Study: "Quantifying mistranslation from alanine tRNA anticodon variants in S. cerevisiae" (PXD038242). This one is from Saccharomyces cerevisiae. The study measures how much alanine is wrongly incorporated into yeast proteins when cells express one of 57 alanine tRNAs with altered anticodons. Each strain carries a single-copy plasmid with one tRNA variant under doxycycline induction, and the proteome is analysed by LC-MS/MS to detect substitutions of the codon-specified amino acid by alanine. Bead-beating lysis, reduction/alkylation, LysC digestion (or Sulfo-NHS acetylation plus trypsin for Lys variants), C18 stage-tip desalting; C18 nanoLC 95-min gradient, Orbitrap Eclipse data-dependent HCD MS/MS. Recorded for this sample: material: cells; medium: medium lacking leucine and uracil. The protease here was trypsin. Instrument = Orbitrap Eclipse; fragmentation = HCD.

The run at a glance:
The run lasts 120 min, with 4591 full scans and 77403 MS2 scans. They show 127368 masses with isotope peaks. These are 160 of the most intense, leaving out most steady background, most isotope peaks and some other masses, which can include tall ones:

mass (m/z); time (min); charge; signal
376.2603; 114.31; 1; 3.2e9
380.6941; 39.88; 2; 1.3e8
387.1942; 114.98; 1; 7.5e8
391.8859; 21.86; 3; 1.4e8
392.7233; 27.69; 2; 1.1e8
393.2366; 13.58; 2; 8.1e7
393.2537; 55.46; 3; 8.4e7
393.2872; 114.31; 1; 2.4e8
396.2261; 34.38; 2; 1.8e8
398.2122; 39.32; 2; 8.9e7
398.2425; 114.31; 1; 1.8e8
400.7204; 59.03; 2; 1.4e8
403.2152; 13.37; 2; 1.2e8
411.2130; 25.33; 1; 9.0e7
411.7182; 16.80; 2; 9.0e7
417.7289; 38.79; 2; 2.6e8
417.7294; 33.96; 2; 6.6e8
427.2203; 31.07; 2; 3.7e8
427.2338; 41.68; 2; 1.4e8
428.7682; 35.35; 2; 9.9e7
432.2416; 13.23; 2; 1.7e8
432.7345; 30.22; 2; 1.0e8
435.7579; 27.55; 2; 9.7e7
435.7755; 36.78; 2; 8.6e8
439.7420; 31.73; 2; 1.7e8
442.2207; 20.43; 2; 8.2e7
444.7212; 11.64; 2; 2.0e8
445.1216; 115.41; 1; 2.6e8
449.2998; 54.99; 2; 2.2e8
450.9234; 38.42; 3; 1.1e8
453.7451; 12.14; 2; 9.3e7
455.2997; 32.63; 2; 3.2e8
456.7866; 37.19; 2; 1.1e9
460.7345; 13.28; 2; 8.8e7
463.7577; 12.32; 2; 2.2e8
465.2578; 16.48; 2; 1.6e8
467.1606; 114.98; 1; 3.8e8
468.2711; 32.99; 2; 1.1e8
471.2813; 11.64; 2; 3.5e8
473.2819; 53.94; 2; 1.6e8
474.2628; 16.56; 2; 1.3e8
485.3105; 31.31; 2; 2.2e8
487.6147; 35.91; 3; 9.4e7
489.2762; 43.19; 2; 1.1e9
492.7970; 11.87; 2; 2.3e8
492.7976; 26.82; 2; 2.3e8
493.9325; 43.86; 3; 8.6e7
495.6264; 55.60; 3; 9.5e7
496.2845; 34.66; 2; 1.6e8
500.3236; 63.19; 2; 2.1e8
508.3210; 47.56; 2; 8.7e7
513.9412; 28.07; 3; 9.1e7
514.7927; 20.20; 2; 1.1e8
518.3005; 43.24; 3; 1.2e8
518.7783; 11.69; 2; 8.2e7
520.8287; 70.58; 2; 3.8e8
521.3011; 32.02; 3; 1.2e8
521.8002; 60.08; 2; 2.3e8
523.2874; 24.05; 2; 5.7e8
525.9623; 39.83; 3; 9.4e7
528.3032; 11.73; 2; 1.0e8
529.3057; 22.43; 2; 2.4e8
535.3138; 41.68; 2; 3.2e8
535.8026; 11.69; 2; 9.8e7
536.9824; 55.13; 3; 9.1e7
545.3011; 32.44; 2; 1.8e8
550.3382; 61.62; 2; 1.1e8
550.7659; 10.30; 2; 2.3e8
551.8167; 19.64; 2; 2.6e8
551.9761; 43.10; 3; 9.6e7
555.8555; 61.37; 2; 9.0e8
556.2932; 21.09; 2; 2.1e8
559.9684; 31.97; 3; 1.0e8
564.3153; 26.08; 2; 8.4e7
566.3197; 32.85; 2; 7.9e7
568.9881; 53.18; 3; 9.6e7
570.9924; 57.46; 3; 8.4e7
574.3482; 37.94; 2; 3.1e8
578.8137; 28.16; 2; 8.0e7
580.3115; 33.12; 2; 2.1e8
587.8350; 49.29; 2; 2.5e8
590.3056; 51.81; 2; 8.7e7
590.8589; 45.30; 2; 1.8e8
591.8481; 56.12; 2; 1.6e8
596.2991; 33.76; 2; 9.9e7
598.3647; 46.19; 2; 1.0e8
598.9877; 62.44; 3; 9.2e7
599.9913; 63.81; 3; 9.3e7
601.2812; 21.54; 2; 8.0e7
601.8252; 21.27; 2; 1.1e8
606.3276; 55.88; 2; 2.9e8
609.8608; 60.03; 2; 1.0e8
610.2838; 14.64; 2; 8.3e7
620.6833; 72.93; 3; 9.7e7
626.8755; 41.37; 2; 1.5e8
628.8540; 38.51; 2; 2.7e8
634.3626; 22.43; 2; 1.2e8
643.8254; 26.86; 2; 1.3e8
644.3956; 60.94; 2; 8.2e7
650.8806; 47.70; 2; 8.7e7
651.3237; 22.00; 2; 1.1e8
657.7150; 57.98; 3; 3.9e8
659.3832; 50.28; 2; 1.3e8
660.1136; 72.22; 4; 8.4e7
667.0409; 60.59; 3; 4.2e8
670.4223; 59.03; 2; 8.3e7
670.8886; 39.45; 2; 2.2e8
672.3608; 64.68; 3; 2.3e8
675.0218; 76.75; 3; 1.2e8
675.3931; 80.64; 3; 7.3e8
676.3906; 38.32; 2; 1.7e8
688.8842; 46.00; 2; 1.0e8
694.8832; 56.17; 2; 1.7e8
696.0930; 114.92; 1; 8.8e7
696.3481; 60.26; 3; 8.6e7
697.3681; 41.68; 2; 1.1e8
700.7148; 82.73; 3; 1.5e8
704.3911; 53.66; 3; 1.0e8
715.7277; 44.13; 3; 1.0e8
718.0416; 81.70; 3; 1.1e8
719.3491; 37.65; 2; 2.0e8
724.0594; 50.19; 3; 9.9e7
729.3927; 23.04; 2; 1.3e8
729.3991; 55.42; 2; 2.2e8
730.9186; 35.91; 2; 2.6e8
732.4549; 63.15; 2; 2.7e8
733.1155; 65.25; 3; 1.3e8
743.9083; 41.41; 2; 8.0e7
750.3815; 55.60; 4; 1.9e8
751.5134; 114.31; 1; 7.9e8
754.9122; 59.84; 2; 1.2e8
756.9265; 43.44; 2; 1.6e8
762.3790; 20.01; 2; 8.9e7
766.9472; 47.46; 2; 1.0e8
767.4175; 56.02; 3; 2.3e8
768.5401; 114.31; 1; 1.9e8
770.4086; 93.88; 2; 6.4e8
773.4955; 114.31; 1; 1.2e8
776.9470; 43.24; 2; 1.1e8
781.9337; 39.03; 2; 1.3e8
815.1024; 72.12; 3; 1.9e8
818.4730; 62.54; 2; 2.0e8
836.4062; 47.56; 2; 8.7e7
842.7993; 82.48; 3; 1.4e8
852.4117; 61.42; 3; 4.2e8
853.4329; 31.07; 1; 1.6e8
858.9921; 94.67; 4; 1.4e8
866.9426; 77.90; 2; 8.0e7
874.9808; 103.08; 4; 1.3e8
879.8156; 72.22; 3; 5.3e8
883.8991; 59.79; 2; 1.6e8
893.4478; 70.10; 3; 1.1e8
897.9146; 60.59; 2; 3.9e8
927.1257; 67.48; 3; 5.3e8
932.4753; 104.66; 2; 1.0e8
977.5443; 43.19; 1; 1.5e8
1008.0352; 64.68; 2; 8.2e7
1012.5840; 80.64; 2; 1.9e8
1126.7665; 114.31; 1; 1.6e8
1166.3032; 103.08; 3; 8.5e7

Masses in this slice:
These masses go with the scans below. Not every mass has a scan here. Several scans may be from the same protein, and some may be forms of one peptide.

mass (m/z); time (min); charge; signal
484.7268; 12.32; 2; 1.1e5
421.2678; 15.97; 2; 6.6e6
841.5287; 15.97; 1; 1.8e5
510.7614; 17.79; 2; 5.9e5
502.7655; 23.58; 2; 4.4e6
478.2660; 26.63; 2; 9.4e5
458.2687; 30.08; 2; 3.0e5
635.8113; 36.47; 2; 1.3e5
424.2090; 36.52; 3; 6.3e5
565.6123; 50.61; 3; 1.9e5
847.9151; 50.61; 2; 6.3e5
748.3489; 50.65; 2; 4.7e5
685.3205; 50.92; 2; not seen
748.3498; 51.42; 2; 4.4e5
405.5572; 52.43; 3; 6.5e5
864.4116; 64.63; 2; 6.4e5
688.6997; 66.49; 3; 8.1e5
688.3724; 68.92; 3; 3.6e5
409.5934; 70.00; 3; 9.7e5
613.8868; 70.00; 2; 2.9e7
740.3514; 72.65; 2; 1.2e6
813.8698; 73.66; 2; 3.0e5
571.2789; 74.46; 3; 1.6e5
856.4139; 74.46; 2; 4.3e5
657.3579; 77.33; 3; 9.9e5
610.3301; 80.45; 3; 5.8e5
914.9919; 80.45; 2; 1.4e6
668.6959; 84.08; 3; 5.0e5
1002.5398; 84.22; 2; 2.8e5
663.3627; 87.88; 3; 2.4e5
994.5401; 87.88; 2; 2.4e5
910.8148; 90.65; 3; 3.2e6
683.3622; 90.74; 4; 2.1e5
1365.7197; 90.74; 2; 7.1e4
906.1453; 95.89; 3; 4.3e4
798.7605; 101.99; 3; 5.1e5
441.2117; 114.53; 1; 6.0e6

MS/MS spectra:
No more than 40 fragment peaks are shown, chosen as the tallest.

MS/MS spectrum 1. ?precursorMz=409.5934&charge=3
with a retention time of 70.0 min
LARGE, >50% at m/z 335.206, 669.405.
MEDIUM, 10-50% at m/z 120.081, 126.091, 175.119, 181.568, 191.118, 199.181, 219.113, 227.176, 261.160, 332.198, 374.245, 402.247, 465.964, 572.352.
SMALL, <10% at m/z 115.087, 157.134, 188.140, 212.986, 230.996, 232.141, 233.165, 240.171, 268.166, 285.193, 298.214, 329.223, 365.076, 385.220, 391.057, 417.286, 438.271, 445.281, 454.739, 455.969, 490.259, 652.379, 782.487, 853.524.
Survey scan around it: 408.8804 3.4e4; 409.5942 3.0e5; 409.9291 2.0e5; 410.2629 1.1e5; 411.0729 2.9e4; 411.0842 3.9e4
Rank 1: LLFAIPK(ac)K(ac)GR
Estimated probability: 0.90
Ion assignments:
imm. F: 120.081
imm. K(ac)-NH3: 126.091
y1: 175.119
internal-FA-CO: 191.118
a2: 199.181
internal-FA: 219.113
b2: 227.176
y2: 232.141
internal-LF-CO: 233.165
internal-PK(ac)-CO: 240.171
internal-LF: 261.160
internal-PK(ac): 268.166
internal-LFA: 332.198
y5++: 335.206
b3: 374.245
y3-NH3: 385.220
y3: 402.247
a4: 417.286
internal-PK(ac)K(ac): 438.271
b4: 445.281
y4: 572.352
y5-NH3: 652.379
y5: 669.405
y6: 782.487
y7: 853.524

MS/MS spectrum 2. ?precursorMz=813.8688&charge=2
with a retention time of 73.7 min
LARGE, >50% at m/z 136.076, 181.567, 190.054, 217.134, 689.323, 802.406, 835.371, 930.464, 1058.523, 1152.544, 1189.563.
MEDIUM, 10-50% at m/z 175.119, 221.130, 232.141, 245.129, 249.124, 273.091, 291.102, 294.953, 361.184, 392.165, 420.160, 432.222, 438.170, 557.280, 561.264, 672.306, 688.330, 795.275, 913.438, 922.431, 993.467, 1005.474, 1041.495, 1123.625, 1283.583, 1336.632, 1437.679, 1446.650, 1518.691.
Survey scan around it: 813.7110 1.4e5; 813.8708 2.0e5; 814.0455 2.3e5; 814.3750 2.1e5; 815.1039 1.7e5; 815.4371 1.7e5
Rank 1: (ac)-M(ox)TFMQQLQEAGER
Estimated probability: 0.99
Ion assignments:
y1: 175.119
b1: 190.054
internal-TF-CO: 221.130
internal-TF: 249.124
b2-H2O: 273.091
b2: 291.102
y3: 361.184
b3-H2O: 420.160
y4: 432.222
b3: 438.170
y5: 561.264
y6: 689.323
y7: 802.406
y8-NH3: 913.438
y8: 930.464
y9-NH3: 1041.495
y9: 1058.523
y10: 1189.563
y11: 1336.632
y12: 1437.679

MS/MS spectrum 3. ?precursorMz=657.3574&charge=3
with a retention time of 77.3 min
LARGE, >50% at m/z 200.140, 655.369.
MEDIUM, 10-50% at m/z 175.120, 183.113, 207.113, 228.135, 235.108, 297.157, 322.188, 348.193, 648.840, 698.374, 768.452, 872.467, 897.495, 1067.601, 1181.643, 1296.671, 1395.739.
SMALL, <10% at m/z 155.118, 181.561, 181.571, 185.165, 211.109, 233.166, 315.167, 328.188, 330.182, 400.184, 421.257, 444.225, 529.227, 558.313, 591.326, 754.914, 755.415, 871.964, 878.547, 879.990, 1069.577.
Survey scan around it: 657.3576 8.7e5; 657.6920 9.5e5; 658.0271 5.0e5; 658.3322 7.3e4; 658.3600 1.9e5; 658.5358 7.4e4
Rank 1: NISFLVDNK(ac)ELPHVFR
Estimated probability: 0.99
Ion assignments:
y1: 175.120
a2: 200.140
internal-SF-CO: 207.113
b2-NH3: 211.109
b2: 228.135
internal-SF: 235.108
b3-H2O: 297.157
b3: 315.167
y2: 322.188
y5++: 328.188
internal-ISF-H2O: 330.182
internal-ISF: 348.193
internal-DNK(ac): 400.184
y3: 421.257
b4-H2O: 444.225
internal-DNK(ac)E: 529.227
y4: 558.313
y9++: 591.326
y10++: 648.840
y5: 655.369
y11++: 698.374
y12++: 754.914
y12++ M+1: 755.415
y6: 768.452
y14++: 871.964
y14++ M+1: 872.467
y7: 897.495
y8: 1067.601
y9: 1181.643
y10: 1296.671
y11: 1395.739

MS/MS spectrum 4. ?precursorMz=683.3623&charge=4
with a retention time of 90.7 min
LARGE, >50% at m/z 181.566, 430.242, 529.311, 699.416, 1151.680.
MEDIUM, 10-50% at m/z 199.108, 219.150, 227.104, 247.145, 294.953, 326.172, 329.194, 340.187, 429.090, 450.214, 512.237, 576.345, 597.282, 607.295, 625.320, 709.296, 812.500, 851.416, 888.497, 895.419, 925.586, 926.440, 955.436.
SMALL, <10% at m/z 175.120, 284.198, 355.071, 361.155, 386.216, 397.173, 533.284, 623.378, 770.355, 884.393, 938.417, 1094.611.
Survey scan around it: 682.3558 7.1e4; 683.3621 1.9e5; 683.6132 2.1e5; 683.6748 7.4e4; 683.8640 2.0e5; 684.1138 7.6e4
Rank 1: FVSC(cam)IYNAPEDK(ac)LPELLK(ac)VTPGR
Estimated probability: 0.90
Ion assignments:
y1: 175.120
internal-TP: 199.108
a2: 219.150
internal-PE: 227.104
b2: 247.145
internal-K(ac)L: 284.198
y3: 329.194
internal-LPE: 340.187
internal-SC(cam)I: 361.155
y4: 430.242
internal-PEDK(ac): 512.237
y5: 529.311
y10++: 576.345
b5: 607.295
internal-PELLK(ac): 623.378
internal-PEDK(ac)L: 625.320
y6: 699.416
b6: 770.355
y7: 812.500
b7: 884.393
y15++: 888.497
y8: 925.586
b8-NH3: 938.417
b8: 955.436
y10: 1151.680

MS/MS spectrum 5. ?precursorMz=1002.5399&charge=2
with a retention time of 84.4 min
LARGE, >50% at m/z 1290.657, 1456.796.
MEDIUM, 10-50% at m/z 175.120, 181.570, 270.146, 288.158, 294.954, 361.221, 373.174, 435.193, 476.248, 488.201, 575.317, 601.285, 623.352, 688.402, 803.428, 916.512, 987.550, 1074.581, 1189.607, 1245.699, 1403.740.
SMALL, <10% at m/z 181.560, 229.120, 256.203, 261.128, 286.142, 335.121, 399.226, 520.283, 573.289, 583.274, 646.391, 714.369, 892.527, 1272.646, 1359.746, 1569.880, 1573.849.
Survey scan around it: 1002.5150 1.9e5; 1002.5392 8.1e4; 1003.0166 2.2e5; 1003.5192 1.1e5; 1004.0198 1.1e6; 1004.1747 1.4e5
Rank 1: SSLM(ox)IPNPQQFVK(ac)STLR
Estimated probability: 0.99
Ion assignments:
y1: 175.120
b3-H2O: 270.146
b3: 288.158
b4: 435.193
y10++: 623.352
y5: 646.391
y7: 892.527
y10: 1245.699
y11: 1359.746
y12: 1456.796
y13: 1569.880

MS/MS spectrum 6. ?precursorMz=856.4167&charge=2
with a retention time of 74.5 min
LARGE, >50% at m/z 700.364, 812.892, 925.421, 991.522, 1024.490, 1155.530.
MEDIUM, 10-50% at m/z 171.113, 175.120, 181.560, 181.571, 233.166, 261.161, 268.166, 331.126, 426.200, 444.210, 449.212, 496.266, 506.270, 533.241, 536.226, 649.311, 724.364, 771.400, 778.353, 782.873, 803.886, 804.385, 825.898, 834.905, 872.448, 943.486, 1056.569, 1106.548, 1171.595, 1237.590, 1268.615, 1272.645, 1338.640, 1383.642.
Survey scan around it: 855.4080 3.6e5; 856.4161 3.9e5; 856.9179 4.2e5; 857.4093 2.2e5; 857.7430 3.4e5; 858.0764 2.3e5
Rank 1: LGASDIMVFEISNC(cam)R
Estimated probability: 0.99
Ion assignments:
b2: 171.113
y1: 175.120
internal-GASD: 331.126
b5-H2O: 426.200
b5: 444.210
y4: 536.226
y5: 649.311
y6: 778.353
y7: 925.421
y8: 1024.490
y9: 1155.530
y10: 1268.615
y11: 1383.642

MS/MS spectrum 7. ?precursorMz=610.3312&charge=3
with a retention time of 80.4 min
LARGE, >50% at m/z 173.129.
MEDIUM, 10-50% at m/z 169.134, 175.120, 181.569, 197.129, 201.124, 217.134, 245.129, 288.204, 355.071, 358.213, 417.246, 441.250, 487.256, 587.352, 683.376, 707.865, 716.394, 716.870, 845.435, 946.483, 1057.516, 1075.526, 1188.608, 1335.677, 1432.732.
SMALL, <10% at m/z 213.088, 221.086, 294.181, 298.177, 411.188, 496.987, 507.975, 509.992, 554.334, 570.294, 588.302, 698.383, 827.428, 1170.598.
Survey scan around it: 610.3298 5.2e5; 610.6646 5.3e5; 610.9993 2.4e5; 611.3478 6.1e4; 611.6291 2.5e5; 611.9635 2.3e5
Rank 1: SIPVPFLETEEK(ac)ELR
Estimated probability: 0.99
Ion assignments:
internal-PV-CO: 169.134
a2: 173.129
y1: 175.120
internal-PV: 197.129
b2: 201.124
internal-PF-CO: 217.134
internal-PF: 245.129
y2: 288.204
y4++: 294.181
b3: 298.177
internal-PFL: 358.213
y3: 417.246
internal-PVPF: 441.250
internal-PFLE: 487.256
internal-PVPFL: 554.334
y4: 587.352
internal-PFLET: 588.302
internal-PVPFLE: 683.376
y5-H2O: 698.383
y11-H2O++: 707.865
y5: 716.394
y11++: 716.870
y6-H2O: 827.428
y6: 845.435
y7: 946.483
y8-H2O: 1057.516
y8: 1075.526
y9-H2O: 1170.598
y9: 1188.608
y10: 1335.677
y11: 1432.732

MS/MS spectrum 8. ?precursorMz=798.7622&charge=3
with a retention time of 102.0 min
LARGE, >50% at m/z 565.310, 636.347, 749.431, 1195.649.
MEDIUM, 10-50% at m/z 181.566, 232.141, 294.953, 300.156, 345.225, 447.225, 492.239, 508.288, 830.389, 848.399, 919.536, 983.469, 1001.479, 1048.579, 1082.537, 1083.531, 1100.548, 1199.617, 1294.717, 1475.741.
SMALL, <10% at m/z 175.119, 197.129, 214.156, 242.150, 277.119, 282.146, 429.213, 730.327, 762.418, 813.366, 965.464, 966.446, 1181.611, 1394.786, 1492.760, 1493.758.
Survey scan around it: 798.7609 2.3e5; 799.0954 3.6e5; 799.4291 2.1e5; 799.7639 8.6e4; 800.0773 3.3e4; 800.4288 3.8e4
Rank 1: QLTEEETK(ac)VVFEK(ac)LAGYIGR
Estimated probability: 0.90
Ion assignments:
y1: 175.119
a2: 214.156
y2: 232.141
b2: 242.150
internal-FE: 277.119
internal-EK(ac)-H2O: 282.146
internal-EK(ac): 300.156
y3: 345.225
internal-FEK(ac)-H2O: 429.213
internal-FEK(ac): 447.225
b8-H2O++: 492.239
y4: 508.288
y5: 565.310
y6: 636.347
b6: 730.327
y7: 749.431
b7-H2O: 813.366
y8: 919.536
b8-H2O: 983.469
b8: 1001.479
y9: 1048.579
b9-H2O: 1082.537
b9-NH3: 1083.531
b9: 1100.548
b10-H2O: 1181.611
y10: 1195.649
b10: 1199.617
y11: 1294.717
b12: 1475.741

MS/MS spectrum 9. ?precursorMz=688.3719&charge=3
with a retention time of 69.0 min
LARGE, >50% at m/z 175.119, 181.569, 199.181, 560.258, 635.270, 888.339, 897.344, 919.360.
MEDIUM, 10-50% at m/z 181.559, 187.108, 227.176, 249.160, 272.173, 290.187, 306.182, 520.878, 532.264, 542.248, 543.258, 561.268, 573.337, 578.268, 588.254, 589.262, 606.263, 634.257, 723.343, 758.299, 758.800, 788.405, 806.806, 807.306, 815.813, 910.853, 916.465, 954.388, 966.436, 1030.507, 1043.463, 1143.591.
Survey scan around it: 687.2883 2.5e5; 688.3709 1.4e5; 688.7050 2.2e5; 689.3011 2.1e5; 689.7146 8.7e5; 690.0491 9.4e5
Rank 1: LYSK(ac)SVSILNGADITFHR
Estimated probability: 0.85
Ion assignments:
y1: 175.119
a2: 249.160
y6: 788.405
y8: 916.465
y9: 1030.507
y10: 1143.591

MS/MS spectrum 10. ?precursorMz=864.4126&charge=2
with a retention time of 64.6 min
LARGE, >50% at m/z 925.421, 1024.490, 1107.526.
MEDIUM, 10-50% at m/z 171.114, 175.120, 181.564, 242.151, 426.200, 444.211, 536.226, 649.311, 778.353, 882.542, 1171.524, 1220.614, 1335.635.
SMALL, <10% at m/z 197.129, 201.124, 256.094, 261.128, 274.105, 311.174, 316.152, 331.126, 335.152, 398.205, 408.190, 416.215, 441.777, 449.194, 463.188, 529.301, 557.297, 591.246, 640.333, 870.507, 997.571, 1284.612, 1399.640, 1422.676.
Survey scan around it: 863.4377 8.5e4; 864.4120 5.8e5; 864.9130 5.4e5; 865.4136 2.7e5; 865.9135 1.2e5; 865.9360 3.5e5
Against scan 6, this peptide measures about 15.99 Da heavier. Recurring here: scan 6's b2, b5, y1, y4, y5, y6, y7 and y8. Moved by the same mass: that scan's y9 to 1171.524, y10 to 1284.612, y11 to 1399.640.
Rank 1: LGASDIM(ox)VFEISNC(cam)R
Estimated probability: 0.99
Ion assignments:
b2: 171.114
y1: 175.120
internal-IS: 201.124
b3: 242.151
internal-ASD-H2O: 256.094
internal-IM(ox): 261.128
internal-ASD: 274.105
b4-H2O: 311.174
internal-SDI: 316.152
internal-GASD: 331.126
y2: 335.152
a5: 416.215
b5-H2O: 426.200
b5: 444.211
y3: 449.194
internal-SDIM(ox): 463.188
a6: 529.301
y4: 536.226
b6: 557.297
b7-CH4SO: 640.333
y5: 649.311
y6: 778.353
y7: 925.421
y8: 1024.490
y9-CH4SO: 1107.526
y9: 1171.524
y10-CH4SO: 1220.614
y10: 1284.612
y11-CH4SO: 1335.635
y11: 1399.640
y12-CH4SO: 1422.676

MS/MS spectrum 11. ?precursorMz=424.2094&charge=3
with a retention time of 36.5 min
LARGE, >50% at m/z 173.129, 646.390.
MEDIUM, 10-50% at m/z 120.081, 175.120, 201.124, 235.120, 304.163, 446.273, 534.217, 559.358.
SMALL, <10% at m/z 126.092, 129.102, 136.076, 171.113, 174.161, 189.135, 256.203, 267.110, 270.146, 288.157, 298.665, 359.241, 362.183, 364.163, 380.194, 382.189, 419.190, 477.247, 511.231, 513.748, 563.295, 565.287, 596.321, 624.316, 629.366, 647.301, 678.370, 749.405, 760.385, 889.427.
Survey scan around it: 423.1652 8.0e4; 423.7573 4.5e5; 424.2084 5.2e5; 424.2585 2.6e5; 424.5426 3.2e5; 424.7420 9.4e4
Rank 1: FPHELIDDER
Estimated probability: 0.99
Ion assignments:
imm. F: 120.081
y1: 175.120
y2: 304.163
internal-HEL-H2O: 362.183
internal-PHE: 364.163
internal-HEL: 380.194
b3: 382.189
y3: 419.190
internal-PHEL: 477.247
b4: 511.231
y8++: 513.748
y4: 534.217
a5: 596.321
b5: 624.316
y5: 647.301
y6: 760.385
y7: 889.427

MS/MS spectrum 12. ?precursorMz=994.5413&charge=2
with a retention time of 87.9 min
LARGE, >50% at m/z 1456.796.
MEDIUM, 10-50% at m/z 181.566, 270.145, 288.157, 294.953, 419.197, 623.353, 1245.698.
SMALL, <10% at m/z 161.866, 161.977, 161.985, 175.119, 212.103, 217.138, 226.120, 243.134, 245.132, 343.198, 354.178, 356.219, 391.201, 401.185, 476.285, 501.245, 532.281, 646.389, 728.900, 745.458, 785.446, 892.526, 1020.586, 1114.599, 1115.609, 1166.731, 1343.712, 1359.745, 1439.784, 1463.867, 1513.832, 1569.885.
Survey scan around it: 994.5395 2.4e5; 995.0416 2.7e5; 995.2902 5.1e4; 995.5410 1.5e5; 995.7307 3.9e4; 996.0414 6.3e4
Compared with scan 5, the neutral mass is about 16.00 Da lighter. Shared peaks include that scan's y1, y5, y7, y10, y10++, y11, y12 and y13. Moved by the same mass: that scan's b4 to 419.197.
Rank 1: SSLMIPNPQQFVK(ac)STLR
Estimated probability: 0.99
Ion assignments:
y1: 175.119
internal-PN: 212.103
internal-LM-CO: 217.138
internal-PQ: 226.120
internal-LM: 245.132
b3-H2O: 270.145
b3: 288.157
internal-PQQ: 354.178
a4: 391.201
b4-H2O: 401.185
b4: 419.197
y4: 476.285
internal-PQQF: 501.245
b5: 532.281
y10++: 623.353
y5: 646.389
y12++: 728.900
y6: 745.458
y13++: 785.446
y7: 892.526
y8: 1020.586
y10: 1245.698
y11: 1359.745
y12: 1456.796
y13: 1569.885

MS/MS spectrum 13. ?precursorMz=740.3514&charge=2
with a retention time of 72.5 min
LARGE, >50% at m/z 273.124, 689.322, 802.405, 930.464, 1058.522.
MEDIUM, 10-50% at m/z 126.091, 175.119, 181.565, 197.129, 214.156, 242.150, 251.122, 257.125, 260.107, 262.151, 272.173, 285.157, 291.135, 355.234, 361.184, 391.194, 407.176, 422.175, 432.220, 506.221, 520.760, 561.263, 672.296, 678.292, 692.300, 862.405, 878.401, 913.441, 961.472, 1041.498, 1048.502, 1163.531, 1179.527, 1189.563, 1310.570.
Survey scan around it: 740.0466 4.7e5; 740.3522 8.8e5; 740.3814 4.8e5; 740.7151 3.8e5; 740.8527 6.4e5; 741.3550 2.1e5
Relative to scan 2, this peptide measures about 147.03 Da lighter. The peaks in common include scan 2's y3, y4, y5, y6, y7, y8, y9 and y10. Shifted by that mass: scan 2's b3 to 291.135 (b2 here).
Rank 1: (ac)-TFMQQLQEAGER
Estimated probability: 0.99
Ion assignments:
y1: 175.119
internal-QL-CO: 214.156
internal-QL: 242.150
internal-QQ: 257.125
internal-MQ: 260.107
b2-H2O: 273.124
b2: 291.135
y3: 361.184
internal-FMQ: 407.176
b3: 422.175
y4: 432.220
y9-H2O++: 520.760
y5: 561.263
y6-NH3: 672.296
b5: 678.292
y6: 689.322
y7: 802.405
y8-NH3: 913.441
y8: 930.464
y9-NH3: 1041.498
y9: 1058.522
y10: 1189.563

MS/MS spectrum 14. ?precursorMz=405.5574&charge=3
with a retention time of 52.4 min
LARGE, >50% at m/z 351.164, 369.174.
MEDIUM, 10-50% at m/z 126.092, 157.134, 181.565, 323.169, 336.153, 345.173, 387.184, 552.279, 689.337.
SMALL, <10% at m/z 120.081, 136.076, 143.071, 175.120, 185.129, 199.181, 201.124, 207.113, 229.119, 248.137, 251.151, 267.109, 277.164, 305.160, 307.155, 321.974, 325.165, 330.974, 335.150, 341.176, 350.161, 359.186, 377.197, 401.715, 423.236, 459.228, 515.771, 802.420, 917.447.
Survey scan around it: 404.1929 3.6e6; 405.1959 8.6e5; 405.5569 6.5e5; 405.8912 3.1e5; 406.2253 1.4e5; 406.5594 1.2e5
Rank 1: ALLDIHETFR
Estimated probability: 0.99
Ion assignments:
imm. F: 120.081
a2: 157.134
y1: 175.120
b2: 185.129
y2-NH3: 305.160
y5++: 345.173
y6++: 401.715
y3: 423.236
y7++: 459.228
y8++: 515.771
y4: 552.279
y5: 689.337
y6: 802.420
y7: 917.447

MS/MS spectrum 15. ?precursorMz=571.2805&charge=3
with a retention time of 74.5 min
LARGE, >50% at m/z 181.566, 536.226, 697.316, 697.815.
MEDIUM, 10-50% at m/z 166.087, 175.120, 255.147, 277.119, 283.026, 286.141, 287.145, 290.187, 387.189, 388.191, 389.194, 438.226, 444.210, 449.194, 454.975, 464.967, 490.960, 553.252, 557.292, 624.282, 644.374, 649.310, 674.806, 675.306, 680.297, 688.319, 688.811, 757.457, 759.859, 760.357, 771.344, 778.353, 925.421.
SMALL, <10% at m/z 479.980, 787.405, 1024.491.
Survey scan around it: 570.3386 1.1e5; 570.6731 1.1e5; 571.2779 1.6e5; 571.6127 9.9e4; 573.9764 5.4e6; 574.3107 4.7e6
Same neutral mass as scan 6, at another charge and at about the same time. Shared peaks include that scan's b5, y1, y4, y5, y6, y7 and y8.
Rank 1: LGASDIMVFEISNC(cam)R
Estimated probability: 0.99
Ion assignments:
y1: 175.120
internal-ASDI: 387.189
b5: 444.210
y3: 449.194
y4: 536.226
b6: 557.292
y5: 649.310
y6: 778.353
b8: 787.405
y7: 925.421
y8: 1024.491

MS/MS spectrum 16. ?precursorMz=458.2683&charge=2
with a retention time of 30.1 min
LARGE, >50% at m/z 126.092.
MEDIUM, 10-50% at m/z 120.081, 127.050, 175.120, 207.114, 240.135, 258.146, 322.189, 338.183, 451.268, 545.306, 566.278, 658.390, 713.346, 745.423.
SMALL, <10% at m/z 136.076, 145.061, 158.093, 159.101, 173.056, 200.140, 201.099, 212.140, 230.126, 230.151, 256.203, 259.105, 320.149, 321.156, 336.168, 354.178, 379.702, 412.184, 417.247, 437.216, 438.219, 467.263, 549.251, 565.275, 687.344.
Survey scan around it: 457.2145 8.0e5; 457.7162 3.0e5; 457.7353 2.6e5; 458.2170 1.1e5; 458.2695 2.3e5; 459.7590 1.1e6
Rank 1: K(ac)SLQLER
Estimated probability: 0.98
Ion assignments:
imm. K(ac)-NH3: 126.092
y1-NH3: 158.093
y1: 175.120
a2: 230.151
b2-H2O: 240.135
b2: 258.146
y3: 417.247
y4: 545.306
y5: 658.390
y6: 745.423

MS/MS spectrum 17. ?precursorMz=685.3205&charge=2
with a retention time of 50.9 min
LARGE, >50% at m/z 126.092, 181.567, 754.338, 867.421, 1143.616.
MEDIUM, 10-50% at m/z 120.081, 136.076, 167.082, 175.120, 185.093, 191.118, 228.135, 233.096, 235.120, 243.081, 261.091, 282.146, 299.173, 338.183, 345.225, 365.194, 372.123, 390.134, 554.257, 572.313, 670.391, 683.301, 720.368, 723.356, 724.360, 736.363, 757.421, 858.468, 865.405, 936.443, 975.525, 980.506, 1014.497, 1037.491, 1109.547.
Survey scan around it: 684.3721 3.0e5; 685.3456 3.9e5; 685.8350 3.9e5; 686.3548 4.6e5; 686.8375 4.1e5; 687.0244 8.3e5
Rank 1: EMEILAESEYR
Estimated probability: 0.99
Ion assignments:
imm. Y: 136.076
y1: 175.120
a2: 233.096
b2-H2O: 243.081
b2: 261.091
y2: 338.183
b3-H2O: 372.123
b3: 390.134
y4: 554.257
y5: 683.301
y6: 754.338
y7: 867.421
y8: 980.506
y9: 1109.547

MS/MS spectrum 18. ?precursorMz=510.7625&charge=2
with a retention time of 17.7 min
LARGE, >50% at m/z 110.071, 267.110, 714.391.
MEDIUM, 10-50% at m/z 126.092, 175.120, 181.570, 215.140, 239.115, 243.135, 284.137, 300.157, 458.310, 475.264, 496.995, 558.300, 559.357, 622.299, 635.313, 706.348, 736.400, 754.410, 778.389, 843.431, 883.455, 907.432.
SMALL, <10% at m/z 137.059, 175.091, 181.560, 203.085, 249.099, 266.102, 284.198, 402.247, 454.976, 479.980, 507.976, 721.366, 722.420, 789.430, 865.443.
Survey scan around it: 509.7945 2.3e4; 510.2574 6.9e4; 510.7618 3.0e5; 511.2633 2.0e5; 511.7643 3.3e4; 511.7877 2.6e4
Rank 1: IEGVM(ox)TAQR
Estimated probability: 0.99
Ion assignments:
y1: 175.120
a2: 215.140
b2: 243.135
b3: 300.157
y4: 475.264
y5-CH4SO: 558.300
y5: 622.299
y7-CH4SO: 714.391
y6: 721.366
y7: 778.389
y8-CH4SO: 843.431
y8: 907.432

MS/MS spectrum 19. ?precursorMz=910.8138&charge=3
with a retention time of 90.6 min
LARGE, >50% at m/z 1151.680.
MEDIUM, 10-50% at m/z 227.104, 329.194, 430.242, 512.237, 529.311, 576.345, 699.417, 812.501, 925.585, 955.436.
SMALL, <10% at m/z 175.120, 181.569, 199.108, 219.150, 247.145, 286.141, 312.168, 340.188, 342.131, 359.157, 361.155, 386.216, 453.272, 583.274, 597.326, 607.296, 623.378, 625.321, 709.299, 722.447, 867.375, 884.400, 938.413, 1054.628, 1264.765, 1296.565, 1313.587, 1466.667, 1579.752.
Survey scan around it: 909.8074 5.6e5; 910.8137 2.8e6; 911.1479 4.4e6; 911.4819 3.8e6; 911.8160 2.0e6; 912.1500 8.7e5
Same neutral mass as scan 4, in a different charge state and at about the same time. Recurring here: scan 4's y3, y4, y5, y6, y7, y8, y10 and y10++.
Rank 1: FVSC(cam)IYNAPEDK(ac)LPELLK(ac)VTPGR
Estimated probability: 0.90
Ion assignments:
y1: 175.120
internal-TP: 199.108
a2: 219.150
internal-PE: 227.104
b2: 247.145
internal-DK(ac): 286.141
y3-NH3: 312.168
y3: 329.194
internal-LPE: 340.188
internal-PED: 342.131
internal-SC(cam)I: 361.155
y4: 430.242
internal-LPEL: 453.272
internal-PEDK(ac): 512.237
y5: 529.311
y10++: 576.345
b5: 607.296
internal-PELLK(ac): 623.378
internal-PEDK(ac)L: 625.321
y6: 699.417
internal-PELLK(ac)V: 722.447
y7: 812.501
b7-NH3: 867.375
b7: 884.400
y8: 925.585
b8-NH3: 938.413
b8: 955.436
y9: 1054.628
y10: 1151.680
y11: 1264.765
b11: 1296.565
b12: 1466.667
b13: 1579.752

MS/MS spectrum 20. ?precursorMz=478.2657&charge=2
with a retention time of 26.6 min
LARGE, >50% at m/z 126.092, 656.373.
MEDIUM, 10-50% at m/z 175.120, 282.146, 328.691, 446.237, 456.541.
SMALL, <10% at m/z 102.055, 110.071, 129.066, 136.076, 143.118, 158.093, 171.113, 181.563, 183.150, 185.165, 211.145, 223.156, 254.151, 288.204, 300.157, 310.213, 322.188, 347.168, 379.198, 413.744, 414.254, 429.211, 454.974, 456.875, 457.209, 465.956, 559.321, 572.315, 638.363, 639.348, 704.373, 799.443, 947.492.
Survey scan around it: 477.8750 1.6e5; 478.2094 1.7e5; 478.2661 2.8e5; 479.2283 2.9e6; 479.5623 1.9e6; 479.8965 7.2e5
Rank 1: EK(ac)PLVGDR
Estimated probability: 0.99
Ion assignments:
a1: 102.055
imm. K(ac)-NH3: 126.092
imm. K(ac): 143.118
y1-NH3: 158.093
y1: 175.120
internal-PL-CO: 183.150
internal-PL: 211.145
b2-H2O: 282.146
b2: 300.157
internal-PLV: 310.213
y6++: 328.691
y3: 347.168
b3-H2O: 379.198
y7++: 413.744
y4-NH3: 429.211
y4: 446.237
y5: 559.321
y6-H2O: 638.363
y6-NH3: 639.348
y6: 656.373

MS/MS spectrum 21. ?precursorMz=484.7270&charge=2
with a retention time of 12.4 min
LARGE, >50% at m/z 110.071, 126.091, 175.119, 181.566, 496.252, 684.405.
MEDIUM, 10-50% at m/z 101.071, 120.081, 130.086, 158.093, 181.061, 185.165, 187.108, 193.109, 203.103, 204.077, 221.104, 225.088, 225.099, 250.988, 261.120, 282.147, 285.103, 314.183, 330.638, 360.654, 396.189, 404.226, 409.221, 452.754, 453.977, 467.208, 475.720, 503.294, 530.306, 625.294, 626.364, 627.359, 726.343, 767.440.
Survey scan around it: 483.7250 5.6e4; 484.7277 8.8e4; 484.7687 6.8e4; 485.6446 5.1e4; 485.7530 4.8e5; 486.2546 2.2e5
Rank 1: QNTESSFR
Estimated probability: 0.99
Ion assignments:
a1: 101.071
imm. F: 120.081
y1-NH3: 158.093
y1: 175.119
b2-H2O: 225.099
y3: 409.221
precursor-H2O++: 475.720
y4: 496.252
y5: 625.294
y6: 726.343

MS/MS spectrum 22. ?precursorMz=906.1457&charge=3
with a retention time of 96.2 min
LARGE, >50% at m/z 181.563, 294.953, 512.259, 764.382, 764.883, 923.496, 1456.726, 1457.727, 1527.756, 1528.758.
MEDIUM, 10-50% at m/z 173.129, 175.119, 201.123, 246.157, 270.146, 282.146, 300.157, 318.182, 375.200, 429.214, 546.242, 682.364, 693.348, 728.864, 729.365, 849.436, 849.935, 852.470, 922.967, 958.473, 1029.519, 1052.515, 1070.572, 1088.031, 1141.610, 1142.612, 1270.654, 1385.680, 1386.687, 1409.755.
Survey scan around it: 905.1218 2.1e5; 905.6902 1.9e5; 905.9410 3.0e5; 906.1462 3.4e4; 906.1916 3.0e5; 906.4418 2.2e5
Rank 1: no confident match

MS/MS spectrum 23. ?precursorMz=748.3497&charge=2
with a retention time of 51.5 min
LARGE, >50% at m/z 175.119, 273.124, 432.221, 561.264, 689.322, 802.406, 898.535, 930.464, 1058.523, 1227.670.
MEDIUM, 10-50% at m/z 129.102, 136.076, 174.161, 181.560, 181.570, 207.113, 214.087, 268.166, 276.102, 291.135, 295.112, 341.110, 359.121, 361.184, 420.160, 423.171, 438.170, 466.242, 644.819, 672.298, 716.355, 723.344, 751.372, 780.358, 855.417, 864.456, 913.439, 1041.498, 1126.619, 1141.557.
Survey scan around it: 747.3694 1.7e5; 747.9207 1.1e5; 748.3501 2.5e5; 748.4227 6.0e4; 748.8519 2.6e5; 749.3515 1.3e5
Relative to scan 13, the neutral mass is about 16.00 Da heavier. Shared peaks include scan 13's y1, y3, y4, y5, y6, y7, y8 and y9. Shifted by that mass: that scan's b3 to 438.170.
Rank 1: (ac)-TFM(ox)QQLQEAGER
Estimated probability: 0.99
Ion assignments:
y1: 175.119
b2-H2O: 273.124
internal-M(ox)Q: 276.102
b2: 291.135
internal-FM(ox): 295.112
y3: 361.184
b3-H2O: 420.160
internal-FM(ox)Q: 423.171
y4: 432.221
b3: 438.170
y5: 561.264
y6-NH3: 672.298
y6: 689.322
y7: 802.406
y8-NH3: 913.439
y8: 930.464
y9-NH3: 1041.498
y9: 1058.523
y10-CH4SO: 1141.557

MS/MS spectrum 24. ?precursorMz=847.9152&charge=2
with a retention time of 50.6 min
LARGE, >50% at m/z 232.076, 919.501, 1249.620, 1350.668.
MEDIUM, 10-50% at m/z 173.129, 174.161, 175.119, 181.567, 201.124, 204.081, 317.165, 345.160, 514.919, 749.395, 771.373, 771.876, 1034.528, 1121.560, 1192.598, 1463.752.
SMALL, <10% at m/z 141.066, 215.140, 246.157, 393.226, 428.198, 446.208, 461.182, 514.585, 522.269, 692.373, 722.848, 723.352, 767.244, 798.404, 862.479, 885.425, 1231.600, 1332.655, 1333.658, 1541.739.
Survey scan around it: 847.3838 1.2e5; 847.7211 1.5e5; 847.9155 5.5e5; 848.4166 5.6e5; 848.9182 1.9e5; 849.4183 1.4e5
Rank 1: C(cam)AITGASDGIGK(ac)EFAR
Estimated probability: 0.99
Ion assignments:
y1: 175.119
a2: 204.081
internal-IT: 215.140
b2: 232.076
y2: 246.157
a3: 317.165
b3: 345.160
y3: 393.226
b4-H2O: 428.198
b4: 446.208
y4: 522.269
y5: 692.373
y6: 749.395
y7: 862.479
y8: 919.501
y9: 1034.528
y10: 1121.560
y11: 1192.598
y12-H2O: 1231.600
y12: 1249.620
y13-H2O: 1332.655
y13-H2O M+1: 1333.658
y13: 1350.668
y14: 1463.752

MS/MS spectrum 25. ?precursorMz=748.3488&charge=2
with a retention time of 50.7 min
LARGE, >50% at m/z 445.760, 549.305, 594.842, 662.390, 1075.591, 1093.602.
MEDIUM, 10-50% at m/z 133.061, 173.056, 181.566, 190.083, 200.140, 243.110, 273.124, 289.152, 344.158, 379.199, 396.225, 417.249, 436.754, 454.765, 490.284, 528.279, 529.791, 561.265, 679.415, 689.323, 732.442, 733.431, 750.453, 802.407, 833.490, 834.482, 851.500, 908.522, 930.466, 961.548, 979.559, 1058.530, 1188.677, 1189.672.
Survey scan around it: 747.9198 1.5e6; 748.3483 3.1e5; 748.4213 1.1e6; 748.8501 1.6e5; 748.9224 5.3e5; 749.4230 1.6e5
Same precursor as scan 23. Recurring here: scan 23's y5, y6, y7, y8 and y9.
Rank 1: (ac)-TFM(ox)QQLQEAGER
Estimated probability: 0.90
Ion assignments:
b2-H2O: 273.124
y3-NH3: 344.158
y5: 561.265
y6: 689.323
y7: 802.407
y8: 930.466
y9: 1058.530

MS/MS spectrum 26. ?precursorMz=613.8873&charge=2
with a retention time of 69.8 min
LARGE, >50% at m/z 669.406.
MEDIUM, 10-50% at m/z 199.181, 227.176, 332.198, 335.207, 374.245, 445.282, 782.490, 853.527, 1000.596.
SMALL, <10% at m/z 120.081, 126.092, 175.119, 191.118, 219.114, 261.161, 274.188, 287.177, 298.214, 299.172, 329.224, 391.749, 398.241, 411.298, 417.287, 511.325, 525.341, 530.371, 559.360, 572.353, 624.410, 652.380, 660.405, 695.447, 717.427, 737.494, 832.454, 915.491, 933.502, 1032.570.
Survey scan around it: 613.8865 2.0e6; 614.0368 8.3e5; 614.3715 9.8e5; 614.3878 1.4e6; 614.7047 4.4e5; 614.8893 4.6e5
Same neutral mass as scan 1, in a different charge state and at about the same time. Shared peaks include scan 1's b3, b4, y1, y4, y5, y5++, y6 and y7.
Rank 1: LLFAIPK(ac)K(ac)GR
Estimated probability: 0.90
Ion assignments:
imm. F: 120.081
imm. K(ac)-NH3: 126.092
y1: 175.119
internal-FA-CO: 191.118
a2: 199.181
internal-FA: 219.114
b2: 227.176
internal-LF: 261.161
internal-LFA: 332.198
y5++: 335.207
b3: 374.245
y6++: 391.749
internal-K(ac)K(ac)G: 398.241
a4: 417.287
b4: 445.282
y4: 572.353
y5-NH3: 652.380
y5: 669.406
y6: 782.490
y7: 853.527
y8: 1000.596

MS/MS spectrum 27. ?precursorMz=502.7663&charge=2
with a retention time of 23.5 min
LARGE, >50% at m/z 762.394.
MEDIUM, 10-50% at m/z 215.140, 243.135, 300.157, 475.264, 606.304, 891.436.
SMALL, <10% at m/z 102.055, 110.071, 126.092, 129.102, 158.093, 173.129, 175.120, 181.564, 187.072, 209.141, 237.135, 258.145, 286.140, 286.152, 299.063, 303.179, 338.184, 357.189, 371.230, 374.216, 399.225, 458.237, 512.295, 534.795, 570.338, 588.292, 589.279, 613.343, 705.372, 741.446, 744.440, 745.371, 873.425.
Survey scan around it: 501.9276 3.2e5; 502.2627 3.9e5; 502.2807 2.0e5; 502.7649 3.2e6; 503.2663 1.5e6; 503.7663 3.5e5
Against scan 18, the neutral mass is about 15.99 Da lighter. Recurring here: scan 18's b2, b3, y1 and y4. Moved by the same mass: scan 18's y5 to 606.304, y6 to 705.372, y7 to 762.394, y8 to 891.436.
Rank 1: IEGVMTAQR
Estimated probability: 0.99
Ion assignments:
imm. E: 102.055
y1-NH3: 158.093
y1: 175.120
internal-EG: 187.072
a2: 215.140
b2: 243.135
internal-EGV: 286.140
y2-NH3: 286.152
b3: 300.157
y2: 303.179
y3-NH3: 357.189
a4: 371.230
y3: 374.216
b4: 399.225
y4-NH3: 458.237
y4: 475.264
y5-H2O: 588.292
y5-NH3: 589.279
y5: 606.304
y6: 705.372
y7-NH3: 745.371
y7: 762.394
y8-H2O: 873.425
y8: 891.436

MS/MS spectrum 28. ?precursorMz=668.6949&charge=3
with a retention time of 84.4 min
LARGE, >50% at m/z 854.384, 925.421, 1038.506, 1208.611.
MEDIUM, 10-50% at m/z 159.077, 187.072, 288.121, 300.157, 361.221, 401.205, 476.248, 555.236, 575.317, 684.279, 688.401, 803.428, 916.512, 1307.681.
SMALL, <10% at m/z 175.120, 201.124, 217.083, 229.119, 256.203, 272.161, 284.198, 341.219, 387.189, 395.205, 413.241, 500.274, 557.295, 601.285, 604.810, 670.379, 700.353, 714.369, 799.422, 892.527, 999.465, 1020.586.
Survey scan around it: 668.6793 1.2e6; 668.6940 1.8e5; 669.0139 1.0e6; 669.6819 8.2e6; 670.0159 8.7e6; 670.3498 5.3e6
Against scan 12, this peptide measures about 15.99 Da heavier. The peaks in common include scan 12's y1, y7 and y8.
Rank 1: SSLM(ox)IPNPQQFVK(ac)STLR
Estimated probability: 0.60
Ion assignments:
y1: 175.120
y7: 892.527
y8: 1020.586

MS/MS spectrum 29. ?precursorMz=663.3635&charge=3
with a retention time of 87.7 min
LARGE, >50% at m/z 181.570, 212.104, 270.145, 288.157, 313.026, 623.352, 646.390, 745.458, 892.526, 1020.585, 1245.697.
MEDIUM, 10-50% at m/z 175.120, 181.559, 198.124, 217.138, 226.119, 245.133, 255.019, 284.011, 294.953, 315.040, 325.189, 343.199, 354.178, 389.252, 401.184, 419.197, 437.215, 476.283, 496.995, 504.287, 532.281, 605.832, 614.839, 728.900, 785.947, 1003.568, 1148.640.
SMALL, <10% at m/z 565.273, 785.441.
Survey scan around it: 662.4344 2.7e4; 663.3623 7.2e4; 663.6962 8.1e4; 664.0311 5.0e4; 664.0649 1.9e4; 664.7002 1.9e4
Same neutral mass as scan 12, at another charge and at about the same time. Recurring here: that scan's y5, y6, y7, y8, y10, y10++, y12++ and y13++.
Rank 1: SSLMIPNPQQFVK(ac)STLR
Estimated probability: 0.99
Ion assignments:
y1: 175.120
internal-PQ-CO: 198.124
internal-PN: 212.104
internal-LM-CO: 217.138
internal-PQ: 226.119
internal-LM: 245.133
b3-H2O: 270.145
b3: 288.157
internal-IPN: 325.189
internal-PQQ: 354.178
y3: 389.252
b4-H2O: 401.184
b4: 419.197
internal-PNPQ: 437.215
y4: 476.283
a5: 504.287
b5: 532.281
internal-PNPQQ: 565.273
y10-NH3++: 614.839
y10++: 623.352
y5: 646.390
y12++: 728.900
y6: 745.458
y13++: 785.441
y13++ M+1: 785.947
y7: 892.526
y8-NH3: 1003.568
y8: 1020.585
y9: 1148.640
y10: 1245.697

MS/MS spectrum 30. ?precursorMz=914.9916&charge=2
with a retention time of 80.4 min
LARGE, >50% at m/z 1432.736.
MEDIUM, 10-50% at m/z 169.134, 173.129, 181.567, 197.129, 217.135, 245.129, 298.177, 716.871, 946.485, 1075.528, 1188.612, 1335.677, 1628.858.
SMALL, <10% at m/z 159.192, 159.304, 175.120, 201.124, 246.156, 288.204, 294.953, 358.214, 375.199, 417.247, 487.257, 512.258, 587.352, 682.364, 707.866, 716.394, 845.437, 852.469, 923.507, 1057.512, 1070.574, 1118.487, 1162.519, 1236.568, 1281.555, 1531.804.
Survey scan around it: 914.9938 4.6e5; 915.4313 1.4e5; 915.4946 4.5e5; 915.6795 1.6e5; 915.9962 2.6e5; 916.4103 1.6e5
The same neutral mass as scan 7, in a different charge state and at about the same time. Shared peaks include scan 7's y5, y6, y7, y8, y9, y10, y11 and y11++.
Rank 1: SIPVPFLETEEK(ac)ELR
Estimated probability: 0.99
Ion assignments:
internal-PV-CO: 169.134
a2: 173.129
y1: 175.120
internal-PV: 197.129
b2: 201.124
internal-PF-CO: 217.135
internal-PF: 245.129
y2: 288.204
b3: 298.177
internal-PFL: 358.214
y3: 417.247
internal-PFLE: 487.257
y4: 587.352
y11-H2O++: 707.866
y5: 716.394
y11++: 716.871
y6: 845.437
y7: 946.485
y8-H2O: 1057.512
y8: 1075.528
y9: 1188.612
y10: 1335.677
y11: 1432.736
y12: 1531.804
y13: 1628.858

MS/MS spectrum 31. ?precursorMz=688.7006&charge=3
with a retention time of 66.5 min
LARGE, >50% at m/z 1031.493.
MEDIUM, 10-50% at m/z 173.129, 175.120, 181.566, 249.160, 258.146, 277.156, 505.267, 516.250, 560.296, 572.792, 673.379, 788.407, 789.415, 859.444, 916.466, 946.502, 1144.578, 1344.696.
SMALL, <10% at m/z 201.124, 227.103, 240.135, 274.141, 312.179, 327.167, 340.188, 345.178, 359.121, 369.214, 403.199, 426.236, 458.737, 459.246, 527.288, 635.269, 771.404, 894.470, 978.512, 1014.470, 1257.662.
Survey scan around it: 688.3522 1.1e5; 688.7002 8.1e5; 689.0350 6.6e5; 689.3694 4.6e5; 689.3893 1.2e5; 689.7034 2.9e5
Against scan 9, the neutral mass is about 0.99 Da heavier. The peaks in common include that scan's y1, y6 and y8. Moved by the same mass: scan 9's y9 to 1031.493, y10 to 1144.578.
Rank 1: LYSK(ac)SVSILN(deam)GADITFHR
Estimated probability: 0.90
Ion assignments:
internal-SI-CO: 173.129
y1: 175.120
internal-SI: 201.124
internal-SK(ac)-H2O: 240.135
a2: 249.160
internal-SK(ac): 258.146
internal-SVS: 274.141
b2: 277.156
y2: 312.179
internal-SK(ac)S-H2O: 327.167
internal-SK(ac)S: 345.178
internal-N(deam)GAD: 359.121
y8++: 458.737
y3: 459.246
y9++: 516.250
y4: 560.296
y10++: 572.792
y5: 673.379
y6: 788.407
b7-H2O: 789.415
y7: 859.444
y16++: 894.470
y8: 916.466
y9-NH3: 1014.470
y9: 1031.493
y10: 1144.578
y11: 1257.662
y12: 1344.696

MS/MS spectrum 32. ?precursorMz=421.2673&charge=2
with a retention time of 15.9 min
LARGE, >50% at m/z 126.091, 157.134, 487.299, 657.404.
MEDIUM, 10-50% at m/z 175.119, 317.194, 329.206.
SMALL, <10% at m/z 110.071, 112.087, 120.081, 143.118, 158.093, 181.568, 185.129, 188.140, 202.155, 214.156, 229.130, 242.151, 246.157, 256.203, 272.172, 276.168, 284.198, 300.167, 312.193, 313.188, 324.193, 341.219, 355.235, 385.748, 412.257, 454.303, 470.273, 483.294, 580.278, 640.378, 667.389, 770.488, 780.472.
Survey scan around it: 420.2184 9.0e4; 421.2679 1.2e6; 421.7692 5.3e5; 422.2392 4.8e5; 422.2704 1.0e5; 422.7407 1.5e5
Rank 1: ALK(ac)K(ac)AAR
Estimated probability: 0.90
Ion assignments:
imm. R-NH3: 112.087
imm. K(ac)-NH3: 126.091
imm. K(ac): 143.118
a2: 157.134
y1-NH3: 158.093
y1: 175.119
b2: 185.129
internal-K(ac)A-CO: 214.156
y2-NH3: 229.130
internal-K(ac)A: 242.151
y2: 246.157
internal-LK(ac)-CO: 256.203
internal-LK(ac): 284.198
y3-NH3: 300.167
internal-K(ac)AA: 313.188
y3: 317.194
y5++: 329.206
internal-K(ac)K(ac): 341.219
b3: 355.235
y6++: 385.748
internal-K(ac)K(ac)A: 412.257
internal-LK(ac)K(ac): 454.303
y4-NH3: 470.273
internal-K(ac)K(ac)AA: 483.294
y4: 487.299
y5-NH3: 640.378
y5: 657.404
y6: 770.488

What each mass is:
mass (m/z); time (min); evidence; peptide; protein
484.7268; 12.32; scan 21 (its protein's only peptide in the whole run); QNTESSFR; PDR17 (rests on one peptide)
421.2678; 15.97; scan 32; ALK(ac)K(ac)AAR; IFA38 (or a close relative)
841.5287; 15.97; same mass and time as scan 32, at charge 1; ALK(ac)K(ac)AAR; IFA38 (or a close relative)
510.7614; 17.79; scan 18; IEGVM(ox)TAQR; HIS1
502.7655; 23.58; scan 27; IEGVMTAQR; HIS1
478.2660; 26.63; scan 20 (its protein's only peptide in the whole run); EK(ac)PLVGDR; SAP190 (rests on one peptide)
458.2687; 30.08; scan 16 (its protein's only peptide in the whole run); K(ac)SLQLER; KIN3 (rests on one peptide)
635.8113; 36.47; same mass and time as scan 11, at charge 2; FPHELIDDER; SHQ1
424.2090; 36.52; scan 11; FPHELIDDER; SHQ1
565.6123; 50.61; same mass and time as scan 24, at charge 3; C(cam)AITGASDGIGK(ac)EFAR; IFA38
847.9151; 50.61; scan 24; C(cam)AITGASDGIGK(ac)EFAR; IFA38
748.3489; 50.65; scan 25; (ac)-TFM(ox)QQLQEAGER; IFA38 (or a close relative)
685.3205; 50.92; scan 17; EMEILAESEYR; SHQ1
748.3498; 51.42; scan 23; (ac)-TFM(ox)QQLQEAGER; IFA38 (or a close relative)
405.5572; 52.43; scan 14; ALLDIHETFR; SHQ1
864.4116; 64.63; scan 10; LGASDIM(ox)VFEISNC(cam)R; HIS1
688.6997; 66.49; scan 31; LYSK(ac)SVSILN(deam)GADITFHR; HIS1
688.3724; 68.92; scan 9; LYSK(ac)SVSILNGADITFHR; HIS1
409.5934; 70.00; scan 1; LLFAIPK(ac)K(ac)GR; HIS1
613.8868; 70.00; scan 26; LLFAIPK(ac)K(ac)GR; HIS1
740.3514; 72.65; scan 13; (ac)-TFMQQLQEAGER; IFA38 (or a close relative)
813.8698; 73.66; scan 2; (ac)-M(ox)TFMQQLQEAGER; IFA38 (or a close relative)
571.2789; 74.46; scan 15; LGASDIMVFEISNC(cam)R; HIS1
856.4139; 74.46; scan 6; LGASDIMVFEISNC(cam)R; HIS1
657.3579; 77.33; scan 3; NISFLVDNK(ac)ELPHVFR; NIP7
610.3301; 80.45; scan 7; SIPVPFLETEEK(ac)ELR; IFA38 (or a close relative)
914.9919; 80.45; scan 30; SIPVPFLETEEK(ac)ELR; IFA38 (or a close relative)
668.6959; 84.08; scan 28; SSLM(ox)IPNPQQFVK(ac)STLR (uncertain); IFA38 (or a close relative), if the peptide is right
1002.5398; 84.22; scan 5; SSLM(ox)IPNPQQFVK(ac)STLR; IFA38 (or a close relative)
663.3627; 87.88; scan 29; SSLMIPNPQQFVK(ac)STLR; IFA38 (or a close relative)
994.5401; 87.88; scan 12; SSLMIPNPQQFVK(ac)STLR; IFA38 (or a close relative)
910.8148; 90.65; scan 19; FVSC(cam)IYNAPEDK(ac)LPELLK(ac)VTPGR; HIS1
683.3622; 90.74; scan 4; FVSC(cam)IYNAPEDK(ac)LPELLK(ac)VTPGR; HIS1
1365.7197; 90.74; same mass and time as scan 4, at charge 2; FVSC(cam)IYNAPEDK(ac)LPELLK(ac)VTPGR; HIS1
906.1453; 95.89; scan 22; unknown; -
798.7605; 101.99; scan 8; QLTEEETK(ac)VVFEK(ac)LAGYIGR; NIP7
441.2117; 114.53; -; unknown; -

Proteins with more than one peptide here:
- Scans 1, 4, 6, 9, 10, 15, 18, 19, 26, 27 and 31: 5 peptides of ATP phosphoribosyltransferase (HIS1, P00498). These scans cover residues 11-38, 216-247 and 282-296 of its 297 residues.
- Scans 2, 5, 7, 12, 13, 23, 24, 25, 29, 30 and 32: 6 peptides of Very-long-chain 3-oxoacyl-CoA reductase (IFA38, P38286). These scans cover residues 1-13, 65-80, 153-167, 266-282 and 336-342 of its 347 residues. 5 of the peptides could also come from a close relative. Scan 28 may belong here too.
- Scans 3 and 8: 2 peptides of 60S ribosome subunit biogenesis protein NIP7 (NIP7, Q08962). These scans cover residues 3-38 of its 181 residues.
- Scans 11, 14 and 17: 3 peptides of Protein SHQ1 (SHQ1, P40486). These scans cover residues 53-62, 409-418 and 490-500 of its 507 residues.